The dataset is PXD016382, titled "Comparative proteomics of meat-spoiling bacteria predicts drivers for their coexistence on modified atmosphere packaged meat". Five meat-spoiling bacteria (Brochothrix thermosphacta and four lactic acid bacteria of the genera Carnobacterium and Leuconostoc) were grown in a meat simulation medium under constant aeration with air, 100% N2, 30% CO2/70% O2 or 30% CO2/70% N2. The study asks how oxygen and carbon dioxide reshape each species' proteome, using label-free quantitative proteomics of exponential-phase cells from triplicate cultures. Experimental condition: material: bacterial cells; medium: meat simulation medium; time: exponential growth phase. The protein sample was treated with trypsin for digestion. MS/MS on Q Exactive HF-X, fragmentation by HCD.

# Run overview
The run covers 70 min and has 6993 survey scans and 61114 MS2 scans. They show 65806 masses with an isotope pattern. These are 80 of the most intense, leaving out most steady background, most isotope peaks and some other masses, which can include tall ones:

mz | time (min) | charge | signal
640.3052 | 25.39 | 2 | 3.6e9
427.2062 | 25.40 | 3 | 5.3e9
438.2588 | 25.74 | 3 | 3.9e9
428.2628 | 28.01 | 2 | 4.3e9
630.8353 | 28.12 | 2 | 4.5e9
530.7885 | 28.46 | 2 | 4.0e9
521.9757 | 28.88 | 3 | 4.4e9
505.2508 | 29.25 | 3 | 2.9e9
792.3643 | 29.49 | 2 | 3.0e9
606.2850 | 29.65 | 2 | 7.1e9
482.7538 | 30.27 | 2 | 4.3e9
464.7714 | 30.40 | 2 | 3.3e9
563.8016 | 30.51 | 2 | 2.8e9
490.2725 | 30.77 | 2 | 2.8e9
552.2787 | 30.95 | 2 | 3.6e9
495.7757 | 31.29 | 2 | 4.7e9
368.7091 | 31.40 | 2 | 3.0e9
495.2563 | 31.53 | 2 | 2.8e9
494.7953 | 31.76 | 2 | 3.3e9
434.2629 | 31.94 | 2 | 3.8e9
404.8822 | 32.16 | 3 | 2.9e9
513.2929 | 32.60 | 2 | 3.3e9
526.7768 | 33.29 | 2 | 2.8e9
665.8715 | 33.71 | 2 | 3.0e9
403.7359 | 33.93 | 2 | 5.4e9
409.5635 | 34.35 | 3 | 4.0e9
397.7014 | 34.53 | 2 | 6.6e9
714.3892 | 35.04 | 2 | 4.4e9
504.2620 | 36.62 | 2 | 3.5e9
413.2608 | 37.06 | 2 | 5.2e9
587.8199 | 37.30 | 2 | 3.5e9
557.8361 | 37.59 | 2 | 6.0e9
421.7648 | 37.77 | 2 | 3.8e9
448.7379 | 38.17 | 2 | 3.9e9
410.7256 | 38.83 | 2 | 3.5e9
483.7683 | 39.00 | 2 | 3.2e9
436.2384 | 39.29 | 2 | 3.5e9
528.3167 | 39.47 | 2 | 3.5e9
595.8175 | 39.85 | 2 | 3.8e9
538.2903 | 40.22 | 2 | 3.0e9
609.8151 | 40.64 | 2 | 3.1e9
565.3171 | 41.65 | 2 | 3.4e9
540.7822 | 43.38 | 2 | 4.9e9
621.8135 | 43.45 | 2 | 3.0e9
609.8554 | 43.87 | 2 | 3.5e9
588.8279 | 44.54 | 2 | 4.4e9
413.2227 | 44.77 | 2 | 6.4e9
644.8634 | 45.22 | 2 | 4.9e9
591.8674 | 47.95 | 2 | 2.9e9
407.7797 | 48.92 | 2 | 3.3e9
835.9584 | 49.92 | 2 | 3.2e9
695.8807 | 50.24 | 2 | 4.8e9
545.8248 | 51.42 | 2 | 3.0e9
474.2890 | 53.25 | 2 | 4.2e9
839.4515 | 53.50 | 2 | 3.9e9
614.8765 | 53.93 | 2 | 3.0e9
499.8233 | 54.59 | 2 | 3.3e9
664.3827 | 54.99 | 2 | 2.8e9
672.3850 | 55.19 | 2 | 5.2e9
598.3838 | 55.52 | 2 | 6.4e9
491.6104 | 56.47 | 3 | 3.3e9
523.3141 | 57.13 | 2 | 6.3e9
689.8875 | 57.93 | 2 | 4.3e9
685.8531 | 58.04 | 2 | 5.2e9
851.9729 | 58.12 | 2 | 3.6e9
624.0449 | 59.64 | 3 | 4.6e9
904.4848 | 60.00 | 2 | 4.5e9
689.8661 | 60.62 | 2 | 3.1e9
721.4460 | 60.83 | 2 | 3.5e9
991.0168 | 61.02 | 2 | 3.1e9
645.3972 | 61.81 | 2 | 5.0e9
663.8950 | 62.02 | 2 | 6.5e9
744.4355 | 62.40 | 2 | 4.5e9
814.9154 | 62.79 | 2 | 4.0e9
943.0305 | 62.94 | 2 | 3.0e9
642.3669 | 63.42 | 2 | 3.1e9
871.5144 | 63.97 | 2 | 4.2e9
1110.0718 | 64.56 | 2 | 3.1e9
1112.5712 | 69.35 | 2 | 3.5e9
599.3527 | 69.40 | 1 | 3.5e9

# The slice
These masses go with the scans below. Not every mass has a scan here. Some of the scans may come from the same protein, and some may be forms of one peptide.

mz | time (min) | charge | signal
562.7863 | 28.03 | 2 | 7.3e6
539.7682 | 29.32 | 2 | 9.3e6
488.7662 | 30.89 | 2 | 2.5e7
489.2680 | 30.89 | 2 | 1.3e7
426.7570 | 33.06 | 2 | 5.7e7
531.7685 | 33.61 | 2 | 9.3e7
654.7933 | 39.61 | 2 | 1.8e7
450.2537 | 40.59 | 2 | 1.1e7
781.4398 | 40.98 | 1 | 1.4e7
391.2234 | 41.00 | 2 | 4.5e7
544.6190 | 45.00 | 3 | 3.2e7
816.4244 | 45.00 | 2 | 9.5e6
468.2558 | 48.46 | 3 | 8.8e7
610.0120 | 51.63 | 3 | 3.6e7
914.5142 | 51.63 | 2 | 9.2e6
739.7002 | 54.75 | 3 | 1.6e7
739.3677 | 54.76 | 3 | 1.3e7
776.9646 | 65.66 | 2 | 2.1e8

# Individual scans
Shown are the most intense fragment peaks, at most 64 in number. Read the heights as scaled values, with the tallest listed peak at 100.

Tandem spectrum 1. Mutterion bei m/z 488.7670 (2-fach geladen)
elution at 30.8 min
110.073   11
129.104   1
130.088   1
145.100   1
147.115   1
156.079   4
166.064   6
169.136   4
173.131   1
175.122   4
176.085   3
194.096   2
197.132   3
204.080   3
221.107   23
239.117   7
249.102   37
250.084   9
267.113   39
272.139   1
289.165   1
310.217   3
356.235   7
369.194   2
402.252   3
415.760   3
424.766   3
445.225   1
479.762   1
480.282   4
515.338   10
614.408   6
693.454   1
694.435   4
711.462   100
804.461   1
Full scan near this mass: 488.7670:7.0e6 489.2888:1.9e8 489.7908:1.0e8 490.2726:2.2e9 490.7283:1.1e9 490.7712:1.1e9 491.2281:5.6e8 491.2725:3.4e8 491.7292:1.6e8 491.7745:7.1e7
What each peak is: no assignments
Candidate: no confident match

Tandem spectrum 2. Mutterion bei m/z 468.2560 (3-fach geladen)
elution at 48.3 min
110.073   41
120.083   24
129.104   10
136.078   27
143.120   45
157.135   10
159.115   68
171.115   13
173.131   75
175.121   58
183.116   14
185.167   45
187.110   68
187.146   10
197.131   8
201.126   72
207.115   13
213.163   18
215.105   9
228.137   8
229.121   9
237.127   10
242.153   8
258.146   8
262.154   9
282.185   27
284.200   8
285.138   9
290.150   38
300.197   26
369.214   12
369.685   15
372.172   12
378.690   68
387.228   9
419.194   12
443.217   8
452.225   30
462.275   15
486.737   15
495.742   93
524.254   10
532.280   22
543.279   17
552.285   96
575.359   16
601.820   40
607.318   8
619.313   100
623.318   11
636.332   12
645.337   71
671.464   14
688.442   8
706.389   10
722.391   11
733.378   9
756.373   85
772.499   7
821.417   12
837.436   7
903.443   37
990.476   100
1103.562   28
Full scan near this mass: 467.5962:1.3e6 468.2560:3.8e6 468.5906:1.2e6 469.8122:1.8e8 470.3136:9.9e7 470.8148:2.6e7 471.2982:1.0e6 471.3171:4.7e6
What each peak is:
immonium H	110.07
immonium F	120.08
int SV-CO	159.12
a2	173.13
y1	175.12
b2-H2O	183.12
int VI-CO	185.17
int SV	187.11
b2	201.13
int VI	213.16
b3-H2O	282.19
int FH	285.14
y2	290.15
b3	300.20
y6-H2O²⁺	369.69
int SFH	372.17
y6²⁺	378.69
int SVIS	387.23
y3	419.19
y7-H2O²⁺	443.22
y7²⁺	452.23
y8-H2O²⁺	486.74
y8²⁺	495.74
y4	532.28
y9-H2O²⁺	543.28
y9²⁺	552.29
y10²⁺	601.82
y5	619.31
y11-H2O²⁺	636.33
y11²⁺	645.34
y6	756.37
y7	903.44
y8	990.48
y9	1103.56
Candidate: ISVISFHSLEDR - 0.99

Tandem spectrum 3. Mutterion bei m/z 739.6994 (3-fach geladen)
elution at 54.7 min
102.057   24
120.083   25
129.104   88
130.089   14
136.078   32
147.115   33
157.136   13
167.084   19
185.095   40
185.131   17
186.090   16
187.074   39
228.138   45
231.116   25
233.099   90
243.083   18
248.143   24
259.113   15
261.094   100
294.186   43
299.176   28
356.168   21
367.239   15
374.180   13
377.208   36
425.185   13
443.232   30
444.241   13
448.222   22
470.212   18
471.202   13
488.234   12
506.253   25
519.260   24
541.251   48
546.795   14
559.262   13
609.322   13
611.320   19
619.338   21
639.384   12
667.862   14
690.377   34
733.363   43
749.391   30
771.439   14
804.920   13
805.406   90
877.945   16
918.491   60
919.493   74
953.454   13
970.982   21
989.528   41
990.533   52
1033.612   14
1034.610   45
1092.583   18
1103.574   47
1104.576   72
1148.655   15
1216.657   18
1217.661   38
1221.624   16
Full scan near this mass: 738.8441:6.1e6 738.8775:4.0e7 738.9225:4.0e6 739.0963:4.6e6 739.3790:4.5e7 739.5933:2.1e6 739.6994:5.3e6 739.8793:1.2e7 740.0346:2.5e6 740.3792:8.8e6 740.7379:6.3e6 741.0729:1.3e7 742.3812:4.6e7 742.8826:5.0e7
What each peak is:
immonium E	102.06
immonium F	120.08
y1-H2O	129.10
y1-NH3	130.09
immonium Y	136.08
y1	147.12
a2	248.14
b2-NH3	259.11
y2	294.19
y9²⁺	546.80
y10²⁺	611.32
y11²⁺	667.86
precursor-H2O³⁺	733.36
y12²⁺	749.39
y14²⁺	877.95
y16²⁺	970.98
y9	1092.58
y10	1221.62
Candidate: QFGEEQYIEGEIDRVEFK isolated at M+1 - 0.90

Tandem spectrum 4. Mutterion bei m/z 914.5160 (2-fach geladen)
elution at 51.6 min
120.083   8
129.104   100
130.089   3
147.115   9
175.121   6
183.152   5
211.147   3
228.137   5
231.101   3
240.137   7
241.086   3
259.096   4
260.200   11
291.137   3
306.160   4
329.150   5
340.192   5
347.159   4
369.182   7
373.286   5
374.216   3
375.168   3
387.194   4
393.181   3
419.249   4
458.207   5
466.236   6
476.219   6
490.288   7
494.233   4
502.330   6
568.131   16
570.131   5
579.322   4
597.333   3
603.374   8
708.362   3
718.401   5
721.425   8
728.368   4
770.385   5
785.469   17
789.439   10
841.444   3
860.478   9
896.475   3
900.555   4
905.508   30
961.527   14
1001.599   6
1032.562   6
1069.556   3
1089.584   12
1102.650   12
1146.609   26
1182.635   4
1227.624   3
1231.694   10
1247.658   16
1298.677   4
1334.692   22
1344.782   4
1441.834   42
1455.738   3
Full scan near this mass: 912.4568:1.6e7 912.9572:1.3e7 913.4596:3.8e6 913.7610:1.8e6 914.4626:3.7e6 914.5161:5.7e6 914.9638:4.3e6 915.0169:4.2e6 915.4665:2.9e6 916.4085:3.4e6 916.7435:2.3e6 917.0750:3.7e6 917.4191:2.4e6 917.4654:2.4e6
What each peak is:
y1-H2O	129.10
y1-NH3	130.09
y1	147.12
a2	231.10
b2-H2O	241.09
b2	259.10
y2	260.20
int PIE	340.19
b3-H2O	369.18
y3	373.29
b3	387.19
b4-H2O	466.24
y4	502.33
b5-H2O	579.32
b5	597.33
b6-H2O	708.36
y13²⁺	721.43
b13²⁺	728.37
y14²⁺	785.47
y8	900.56
precursor-H2O²⁺	905.51
y9	1001.60
y10	1102.65
b11	1227.62
y11	1231.69
y12	1344.78
y13	1441.83
b13	1455.74
Candidate: EEKPIETTGELVEIIK - 0.99
Looks chimeric with: TSTGFSTGGATAADIALMR [z=2] - y1 175.12, b4 347.16, y3 419.25, y4 490.29, b5 494.23, y5 603.37, y6 718.40, y7 789.44, y8 860.48, y9 961.53, y10 1032.56, y11 1089.58, y12 1146.61, y13 1247.66, y14 1334.69

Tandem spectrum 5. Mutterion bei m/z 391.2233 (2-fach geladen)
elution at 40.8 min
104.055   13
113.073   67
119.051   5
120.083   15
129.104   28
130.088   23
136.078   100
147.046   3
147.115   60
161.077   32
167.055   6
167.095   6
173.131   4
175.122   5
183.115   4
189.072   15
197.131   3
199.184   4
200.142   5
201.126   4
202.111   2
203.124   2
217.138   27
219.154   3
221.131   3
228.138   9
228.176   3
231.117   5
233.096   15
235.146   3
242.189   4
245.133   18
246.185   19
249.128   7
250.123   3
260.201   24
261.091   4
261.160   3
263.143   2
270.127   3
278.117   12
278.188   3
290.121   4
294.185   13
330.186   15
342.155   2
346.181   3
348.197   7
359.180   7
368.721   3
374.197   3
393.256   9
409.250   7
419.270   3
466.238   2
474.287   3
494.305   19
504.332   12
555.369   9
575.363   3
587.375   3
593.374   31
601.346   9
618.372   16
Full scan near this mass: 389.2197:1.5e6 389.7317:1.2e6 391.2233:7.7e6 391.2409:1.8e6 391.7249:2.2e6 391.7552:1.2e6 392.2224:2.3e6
What each peak is:
immonium M	104.06
immonium F	120.08
y1-H2O	129.10
y1-NH3	130.09
y1	147.12
a2	161.08
b2	189.07
y2-H2O	228.18
y2	246.19
b3-H2O	270.13
int VTF-H2O	330.19
int VTF	348.20
y3	393.26
y4	494.31
y5-H2O	575.36
y5	593.37
Candidate: GMVTFVK - 0.99

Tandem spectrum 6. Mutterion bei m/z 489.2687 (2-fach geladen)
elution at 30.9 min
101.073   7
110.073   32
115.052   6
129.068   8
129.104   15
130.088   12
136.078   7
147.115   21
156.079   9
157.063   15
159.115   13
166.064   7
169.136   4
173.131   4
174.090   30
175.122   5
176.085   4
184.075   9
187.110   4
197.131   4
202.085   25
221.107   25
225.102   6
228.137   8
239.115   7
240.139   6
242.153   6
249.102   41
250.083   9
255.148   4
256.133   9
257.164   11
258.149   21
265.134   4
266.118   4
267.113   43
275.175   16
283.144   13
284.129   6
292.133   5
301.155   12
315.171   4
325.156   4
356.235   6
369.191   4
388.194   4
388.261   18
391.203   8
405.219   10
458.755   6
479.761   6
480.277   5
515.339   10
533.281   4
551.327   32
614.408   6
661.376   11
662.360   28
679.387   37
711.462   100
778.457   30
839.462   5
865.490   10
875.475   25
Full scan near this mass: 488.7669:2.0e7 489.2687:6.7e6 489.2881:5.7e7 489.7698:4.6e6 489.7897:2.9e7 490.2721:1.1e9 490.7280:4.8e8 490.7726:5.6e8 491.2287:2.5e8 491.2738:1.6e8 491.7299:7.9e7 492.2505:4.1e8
What each peak is: no assignments
Candidate: unknown

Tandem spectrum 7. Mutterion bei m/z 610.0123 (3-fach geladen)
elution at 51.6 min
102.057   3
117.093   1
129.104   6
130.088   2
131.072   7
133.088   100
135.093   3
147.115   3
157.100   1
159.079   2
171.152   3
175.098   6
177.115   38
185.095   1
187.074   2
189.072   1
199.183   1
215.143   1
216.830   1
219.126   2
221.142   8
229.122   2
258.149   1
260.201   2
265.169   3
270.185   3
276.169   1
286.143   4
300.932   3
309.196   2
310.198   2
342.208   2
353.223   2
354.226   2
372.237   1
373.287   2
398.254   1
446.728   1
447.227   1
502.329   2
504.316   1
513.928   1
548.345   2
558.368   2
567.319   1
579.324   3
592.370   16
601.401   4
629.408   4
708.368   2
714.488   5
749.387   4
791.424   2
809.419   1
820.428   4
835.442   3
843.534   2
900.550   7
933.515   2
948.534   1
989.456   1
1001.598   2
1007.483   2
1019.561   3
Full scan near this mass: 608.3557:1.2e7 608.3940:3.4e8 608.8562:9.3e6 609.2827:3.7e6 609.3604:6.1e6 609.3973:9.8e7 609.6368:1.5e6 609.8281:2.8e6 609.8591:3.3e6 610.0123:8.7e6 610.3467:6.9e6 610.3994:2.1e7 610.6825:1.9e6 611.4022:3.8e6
Same neutral mass as scan 4, at another charge and at about the same time. The peaks in common include that scan's y1, y2, y3, y4, y8 and y9.
What each peak is:
a1	102.06
y1-H2O	129.10
y1-NH3	130.09
y1	147.12
b3-H2O²⁺	185.10
y2	260.20
y3	373.29
y4	502.33
b5-H2O	579.32
y5	601.40
b6-H2O	708.37
y6	714.49
b7-H2O	809.42
y7	843.53
y8	900.55
y9	1001.60
Candidate: EEKPIETTGELVEIIK - 0.90

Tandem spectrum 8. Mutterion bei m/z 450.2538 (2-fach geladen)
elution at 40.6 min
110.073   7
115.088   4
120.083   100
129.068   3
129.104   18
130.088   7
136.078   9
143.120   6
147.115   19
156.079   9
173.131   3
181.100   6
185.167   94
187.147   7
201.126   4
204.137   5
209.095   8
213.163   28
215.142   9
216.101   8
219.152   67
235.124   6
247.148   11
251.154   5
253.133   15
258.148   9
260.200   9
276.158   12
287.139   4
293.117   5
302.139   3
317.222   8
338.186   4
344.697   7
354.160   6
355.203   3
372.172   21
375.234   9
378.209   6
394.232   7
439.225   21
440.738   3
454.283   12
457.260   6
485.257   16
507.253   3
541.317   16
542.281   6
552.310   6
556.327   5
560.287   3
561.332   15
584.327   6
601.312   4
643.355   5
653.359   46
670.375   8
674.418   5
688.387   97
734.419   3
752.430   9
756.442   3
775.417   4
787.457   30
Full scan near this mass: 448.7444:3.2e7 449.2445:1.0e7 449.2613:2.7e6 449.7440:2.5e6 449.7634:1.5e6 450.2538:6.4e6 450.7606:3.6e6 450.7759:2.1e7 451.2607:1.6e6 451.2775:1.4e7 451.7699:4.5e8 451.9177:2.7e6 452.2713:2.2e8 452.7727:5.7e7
What each peak is:
immonium F	120.08
y1-H2O	129.10
y1-NH3	130.09
immonium Y	136.08
y1	147.12
a2	219.15
b2	247.15
y2-H2O	258.15
y2	276.16
int TLY	378.21
y3	439.23
int TLYE	507.25
y4	552.31
y5	653.36
y6-H2O	734.42
y6	752.43
Candidate: FVTLYEK - 0.99

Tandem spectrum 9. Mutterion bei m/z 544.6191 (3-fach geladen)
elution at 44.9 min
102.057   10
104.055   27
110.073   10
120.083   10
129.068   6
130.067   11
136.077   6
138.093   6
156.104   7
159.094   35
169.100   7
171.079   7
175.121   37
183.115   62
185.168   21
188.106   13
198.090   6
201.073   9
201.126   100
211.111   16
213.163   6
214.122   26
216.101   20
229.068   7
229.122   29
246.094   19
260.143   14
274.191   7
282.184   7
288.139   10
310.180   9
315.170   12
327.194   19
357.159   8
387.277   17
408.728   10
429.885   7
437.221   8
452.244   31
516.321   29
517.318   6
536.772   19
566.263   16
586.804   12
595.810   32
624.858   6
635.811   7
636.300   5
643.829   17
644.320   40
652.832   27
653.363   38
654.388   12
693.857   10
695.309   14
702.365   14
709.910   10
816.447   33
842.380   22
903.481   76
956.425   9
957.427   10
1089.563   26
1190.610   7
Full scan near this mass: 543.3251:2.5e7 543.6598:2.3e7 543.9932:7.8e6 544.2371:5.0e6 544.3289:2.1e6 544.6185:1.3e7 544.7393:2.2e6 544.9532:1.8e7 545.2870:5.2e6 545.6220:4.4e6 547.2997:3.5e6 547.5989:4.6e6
What each peak is:
a1	102.06
immonium H	110.07
immonium Y	136.08
immonium W	159.09
y1	175.12
int LV-CO	185.17
int NT-CO	188.11
int NT-H2O	198.09
a2	201.13
b2-H2O	211.11
int LV	213.16
int VN	214.12
int NT	216.10
b2	229.12
int TW-CO	260.14
y2	274.19
int TW	288.14
b3-H2O	310.18
int VNT	315.17
y5²⁺	327.19
y3	387.28
y6²⁺	408.73
y7²⁺	452.24
y4	516.32
y8-NH3²⁺	536.77
y9-H2O²⁺	586.80
y9²⁺	595.81
y10-H2O²⁺	643.83
y10-NH3²⁺	644.32
y10²⁺	652.83
y11-NH3²⁺	693.86
y11²⁺	702.37
y6	816.45
y7	903.48
y8	1089.56
y9	1190.61
Candidate: EVVNTWSYHELVR - 0.99
Looks chimeric with: MNFEEFDR [z=2] - b2 246.09, y3 437.22, y4 566.26, y5 695.31, y6 842.38, y7 956.43

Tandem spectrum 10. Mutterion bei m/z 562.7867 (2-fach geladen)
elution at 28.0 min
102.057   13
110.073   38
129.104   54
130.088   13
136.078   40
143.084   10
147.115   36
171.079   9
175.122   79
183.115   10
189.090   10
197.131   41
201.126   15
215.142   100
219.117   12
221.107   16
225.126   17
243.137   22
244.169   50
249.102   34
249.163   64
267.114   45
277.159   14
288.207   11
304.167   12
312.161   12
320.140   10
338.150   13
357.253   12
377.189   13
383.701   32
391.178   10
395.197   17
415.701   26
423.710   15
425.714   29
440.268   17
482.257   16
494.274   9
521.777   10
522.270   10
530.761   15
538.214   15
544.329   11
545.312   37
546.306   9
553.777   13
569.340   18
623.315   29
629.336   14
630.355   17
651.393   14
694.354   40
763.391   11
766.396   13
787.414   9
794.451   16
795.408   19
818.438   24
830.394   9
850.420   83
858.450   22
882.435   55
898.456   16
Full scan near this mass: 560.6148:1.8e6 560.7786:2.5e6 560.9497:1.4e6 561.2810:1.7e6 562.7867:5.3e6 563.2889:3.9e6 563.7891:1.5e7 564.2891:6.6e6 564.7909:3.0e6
What each peak is:
a1	102.06
immonium H	110.07
y1-H2O	129.10
y1-NH3	130.09
y1	147.12
y2	244.17
b2-H2O	249.10
b2	267.11
b3-H2O	320.14
b3	338.15
y3	357.25
b4-H2O	391.18
b5-H2O	538.21
precursor-H2O²⁺	553.78
y5	569.34
y7	787.41
y8-CH4SO	794.45
y8	858.45
Candidate: EHAAM[+15.9949]PDLPK - 0.90

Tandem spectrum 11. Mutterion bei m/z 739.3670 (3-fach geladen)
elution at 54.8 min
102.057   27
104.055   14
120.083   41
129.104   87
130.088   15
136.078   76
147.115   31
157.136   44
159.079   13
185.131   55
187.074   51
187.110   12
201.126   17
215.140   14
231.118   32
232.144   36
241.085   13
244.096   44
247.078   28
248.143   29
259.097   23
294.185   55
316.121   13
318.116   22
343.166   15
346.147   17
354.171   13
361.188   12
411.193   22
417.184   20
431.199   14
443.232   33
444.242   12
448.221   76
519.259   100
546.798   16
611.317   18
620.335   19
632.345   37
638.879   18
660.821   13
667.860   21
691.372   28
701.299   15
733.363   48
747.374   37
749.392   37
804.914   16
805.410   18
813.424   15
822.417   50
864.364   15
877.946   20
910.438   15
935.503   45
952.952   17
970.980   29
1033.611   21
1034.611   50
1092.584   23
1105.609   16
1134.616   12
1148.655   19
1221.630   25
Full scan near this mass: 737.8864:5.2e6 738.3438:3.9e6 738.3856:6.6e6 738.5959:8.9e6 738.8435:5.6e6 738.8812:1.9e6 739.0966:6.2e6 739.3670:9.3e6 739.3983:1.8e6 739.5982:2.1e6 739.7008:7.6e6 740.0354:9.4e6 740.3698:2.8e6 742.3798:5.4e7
What each peak is:
immonium E	102.06
immonium F	120.08
y1-H2O	129.10
y1-NH3	130.09
immonium Y	136.08
y1	147.12
a2	248.14
y2	294.19
int GEE	316.12
y9²⁺	546.80
y10²⁺	611.32
y11²⁺	667.86
b6-H2O	701.30
precursor-H2O³⁺	733.36
y12²⁺	749.39
y13-NH3²⁺	804.91
y13-NH3²⁺ 13C	805.41
y13²⁺	813.42
b7-H2O	864.36
y14²⁺	877.95
b16-H2O²⁺	952.95
y16²⁺	970.98
y9	1092.58
y10	1221.63
Candidate: QFGEEQYIEGEIDRVEFK - 0.99

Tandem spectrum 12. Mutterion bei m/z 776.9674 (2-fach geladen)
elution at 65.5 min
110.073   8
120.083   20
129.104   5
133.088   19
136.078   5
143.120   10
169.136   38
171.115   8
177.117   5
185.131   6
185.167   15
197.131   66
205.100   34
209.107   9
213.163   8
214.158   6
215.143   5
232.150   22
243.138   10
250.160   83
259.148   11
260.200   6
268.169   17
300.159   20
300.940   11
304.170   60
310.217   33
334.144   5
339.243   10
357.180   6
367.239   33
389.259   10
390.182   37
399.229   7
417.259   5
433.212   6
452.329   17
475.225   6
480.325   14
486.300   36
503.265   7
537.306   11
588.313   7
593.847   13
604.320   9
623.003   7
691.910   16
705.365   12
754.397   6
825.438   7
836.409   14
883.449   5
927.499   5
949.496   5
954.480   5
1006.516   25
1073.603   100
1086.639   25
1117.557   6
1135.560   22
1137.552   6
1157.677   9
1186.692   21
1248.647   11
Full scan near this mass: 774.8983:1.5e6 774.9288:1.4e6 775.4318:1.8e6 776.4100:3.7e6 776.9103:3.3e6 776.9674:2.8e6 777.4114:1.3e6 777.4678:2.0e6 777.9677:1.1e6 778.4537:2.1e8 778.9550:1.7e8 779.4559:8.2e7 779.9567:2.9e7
What each peak is:
immonium F	120.08
y1-H2O	129.10
a2	143.12
b2	171.12
b3-H2O	250.16
y2	260.20
b3	268.17
int LPV	310.22
a4	339.24
b4	367.24
a5	452.33
int PTEF	475.23
b5	480.33
y4	486.30
y9²⁺	537.31
int PTEFL	588.31
y10²⁺	593.85
y12²⁺	691.91
y9	1073.60
y10	1186.69
Candidate: GLPVLPTEFLPELK - 0.90

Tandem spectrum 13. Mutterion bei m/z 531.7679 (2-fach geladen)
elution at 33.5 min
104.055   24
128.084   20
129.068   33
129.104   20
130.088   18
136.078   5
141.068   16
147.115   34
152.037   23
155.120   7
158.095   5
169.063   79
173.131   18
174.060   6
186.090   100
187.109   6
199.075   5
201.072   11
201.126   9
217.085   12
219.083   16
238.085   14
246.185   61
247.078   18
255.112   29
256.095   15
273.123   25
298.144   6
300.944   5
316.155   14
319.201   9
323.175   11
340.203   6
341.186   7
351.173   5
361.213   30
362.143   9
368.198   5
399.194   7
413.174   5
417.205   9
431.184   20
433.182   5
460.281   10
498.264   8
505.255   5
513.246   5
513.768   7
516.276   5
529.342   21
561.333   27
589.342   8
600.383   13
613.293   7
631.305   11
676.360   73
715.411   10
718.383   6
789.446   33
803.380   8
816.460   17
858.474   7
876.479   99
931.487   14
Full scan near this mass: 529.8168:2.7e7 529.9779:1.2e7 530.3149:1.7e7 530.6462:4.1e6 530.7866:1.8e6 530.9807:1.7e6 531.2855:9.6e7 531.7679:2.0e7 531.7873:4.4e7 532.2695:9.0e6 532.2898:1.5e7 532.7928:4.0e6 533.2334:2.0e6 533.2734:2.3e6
What each peak is:
immonium M	104.06
y1-H2O	129.10
y1-NH3	130.09
y1	147.12
y2-NH3	201.13
a2	219.08
b2	247.08
y3	319.20
y5	529.34
y6	600.38
y7	715.41
y8	816.46
y9	931.49
Candidate: MDTDAPLTAK - 0.99

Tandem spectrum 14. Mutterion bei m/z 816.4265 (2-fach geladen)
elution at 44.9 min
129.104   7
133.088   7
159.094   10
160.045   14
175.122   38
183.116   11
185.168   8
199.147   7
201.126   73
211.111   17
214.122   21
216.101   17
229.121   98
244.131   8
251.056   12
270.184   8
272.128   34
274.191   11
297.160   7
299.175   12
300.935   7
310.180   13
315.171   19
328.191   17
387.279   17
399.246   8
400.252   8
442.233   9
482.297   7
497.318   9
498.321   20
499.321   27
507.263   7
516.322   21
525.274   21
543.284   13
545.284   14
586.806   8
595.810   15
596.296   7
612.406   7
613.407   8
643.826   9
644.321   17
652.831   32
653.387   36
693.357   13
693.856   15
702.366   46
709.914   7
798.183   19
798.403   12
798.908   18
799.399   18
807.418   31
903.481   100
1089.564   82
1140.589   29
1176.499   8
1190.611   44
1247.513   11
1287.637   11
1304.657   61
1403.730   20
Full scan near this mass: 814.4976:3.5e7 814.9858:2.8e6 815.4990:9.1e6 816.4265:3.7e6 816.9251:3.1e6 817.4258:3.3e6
The same neutral mass as scan 9, in a different charge state and at about the same time. Recurring here: scan 9's y3, y4, y7, y8, y9, y9²⁺, y10²⁺ and y11²⁺.
What each peak is:
immonium W	159.09
y1	175.12
int VV	199.15
a2	201.13
b2-H2O	211.11
int VN	214.12
int NT	216.10
b2	229.12
y2	274.19
int VNT-H2O	297.16
b3-H2O	310.18
int VNT	315.17
b3	328.19
y3	387.28
b4	442.23
y4	516.32
b5-H2O	525.27
b5	543.28
y8²⁺	545.28
y9-H2O²⁺	586.81
y9²⁺	595.81
y10-H2O²⁺	643.83
y10-NH3²⁺	644.32
y10²⁺	652.83
y5	653.39
y11-H2O²⁺	693.36
y11-NH3²⁺	693.86
y11²⁺	702.37
precursor-H2O²⁺	807.42
y7	903.48
y8	1089.56
y9	1190.61
y10-NH3	1287.64
y10	1304.66
y11	1403.73
Candidate: EVVNTWSYHELVR - 0.99

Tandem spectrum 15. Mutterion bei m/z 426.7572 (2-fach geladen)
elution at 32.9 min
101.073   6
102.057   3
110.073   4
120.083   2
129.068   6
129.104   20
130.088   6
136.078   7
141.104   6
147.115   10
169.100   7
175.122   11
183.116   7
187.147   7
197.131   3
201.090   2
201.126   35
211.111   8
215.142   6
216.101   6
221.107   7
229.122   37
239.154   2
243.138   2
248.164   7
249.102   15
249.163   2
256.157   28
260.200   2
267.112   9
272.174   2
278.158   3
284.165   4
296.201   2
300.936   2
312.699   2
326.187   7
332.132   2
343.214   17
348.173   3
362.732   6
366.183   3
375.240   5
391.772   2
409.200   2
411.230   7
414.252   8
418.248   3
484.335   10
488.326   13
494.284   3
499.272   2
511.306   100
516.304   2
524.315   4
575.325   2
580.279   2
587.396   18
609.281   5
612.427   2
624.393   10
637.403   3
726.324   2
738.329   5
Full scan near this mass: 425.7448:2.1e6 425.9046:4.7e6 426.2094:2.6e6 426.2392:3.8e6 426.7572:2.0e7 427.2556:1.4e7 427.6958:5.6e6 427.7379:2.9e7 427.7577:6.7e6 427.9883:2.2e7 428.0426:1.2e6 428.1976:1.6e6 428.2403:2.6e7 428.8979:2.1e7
What each peak is:
a1	102.06
int PA-CO	141.10
int PA	169.10
y1	175.12
a2	201.13
b2-H2O	211.11
b2	229.12
y5²⁺	256.16
y6²⁺	312.70
y3-NH3	326.19
y3	343.21
y4	414.25
precursor-NH3²⁺	418.25
y5-NH3	494.28
y5	511.31
y6	624.39
Candidate: EVIPAPAR - 0.85

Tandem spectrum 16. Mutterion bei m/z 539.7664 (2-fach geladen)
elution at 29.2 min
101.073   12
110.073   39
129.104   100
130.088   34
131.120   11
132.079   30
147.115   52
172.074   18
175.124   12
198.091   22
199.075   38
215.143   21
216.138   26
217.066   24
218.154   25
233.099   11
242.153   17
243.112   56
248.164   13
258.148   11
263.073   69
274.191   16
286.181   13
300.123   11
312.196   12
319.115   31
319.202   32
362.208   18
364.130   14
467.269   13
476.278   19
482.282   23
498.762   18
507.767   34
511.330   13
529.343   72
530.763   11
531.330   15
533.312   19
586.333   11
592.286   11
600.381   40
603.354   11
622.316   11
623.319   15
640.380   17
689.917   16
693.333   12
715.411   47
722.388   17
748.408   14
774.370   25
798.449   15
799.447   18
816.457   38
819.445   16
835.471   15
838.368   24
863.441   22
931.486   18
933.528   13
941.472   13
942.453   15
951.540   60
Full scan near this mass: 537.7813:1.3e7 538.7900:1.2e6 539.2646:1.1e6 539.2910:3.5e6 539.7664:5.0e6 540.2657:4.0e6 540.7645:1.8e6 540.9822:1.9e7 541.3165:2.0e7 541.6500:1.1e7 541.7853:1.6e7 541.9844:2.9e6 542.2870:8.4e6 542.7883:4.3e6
Relative to scan 13, this peptide measures about 16.00 Da heavier. Shared peaks include scan 13's y1, y3, y5, y6, y7, y8 and y9. Shifted by that mass: scan 13's b2 to 263.07.
What each peak is:
y1-H2O	129.10
y1-NH3	130.09
y1	147.12
b2-CH4SO	199.08
y2	218.15
b2	263.07
int LTA	286.18
b3-CH4SO	300.12
int PLT	312.20
y3	319.20
precursor-CH4SO²⁺	507.77
y5-H2O	511.33
y5	529.34
precursor-H2O²⁺	530.76
y6	600.38
y7	715.41
y8-H2O	798.45
y8	816.46
y9	931.49
Candidate: M[+15.9949]DTDAPLTAK - 0.99

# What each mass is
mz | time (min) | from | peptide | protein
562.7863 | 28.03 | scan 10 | EHAAM[+15.9949]PDLPK | mraW
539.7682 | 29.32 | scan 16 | M[+15.9949]DTDAPLTAK | mraW
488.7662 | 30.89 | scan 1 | unlabelled | -
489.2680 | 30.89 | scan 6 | unlabelled | -
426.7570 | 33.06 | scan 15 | EVIPAPAR | mraW
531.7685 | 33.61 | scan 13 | MDTDAPLTAK | mraW
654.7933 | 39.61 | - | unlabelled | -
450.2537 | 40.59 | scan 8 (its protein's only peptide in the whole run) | FVTLYEK | DUF4176 domain-containing protein (A0A7Z8D1M2) (rests on one peptide)
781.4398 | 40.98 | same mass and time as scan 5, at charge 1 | GMVTFVK | mraW
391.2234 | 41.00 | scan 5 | GMVTFVK | mraW
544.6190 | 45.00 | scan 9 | EVVNTWSYHELVR | mraW
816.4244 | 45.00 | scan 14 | EVVNTWSYHELVR | mraW
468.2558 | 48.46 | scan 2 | ISVISFHSLEDR | mraW
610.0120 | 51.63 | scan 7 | EEKPIETTGELVEIIK | mraW
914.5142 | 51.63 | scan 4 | EEKPIETTGELVEIIK | mraW
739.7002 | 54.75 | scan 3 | QFGEEQYIEGEIDRVEFK isolated at M+1 | Helix-turn-helix domain-containing protein (A0AAW9JKU5)
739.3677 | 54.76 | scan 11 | QFGEEQYIEGEIDRVEFK | Helix-turn-helix domain-containing protein (A0AAW9JKU5)
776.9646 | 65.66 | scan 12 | GLPVLPTEFLPELK | mraW

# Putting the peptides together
- Scans 2, 4, 5, 7, 9, 10, 12, 13, 14, 15 and 16: 8 peptides of Ribosomal RNA small subunit methyltransferase H (mraW, A0A7Z8CXK1). These scans cover residues 74-80, 131-153, 176-199, 241-252 and 260-283 of its 317 residues.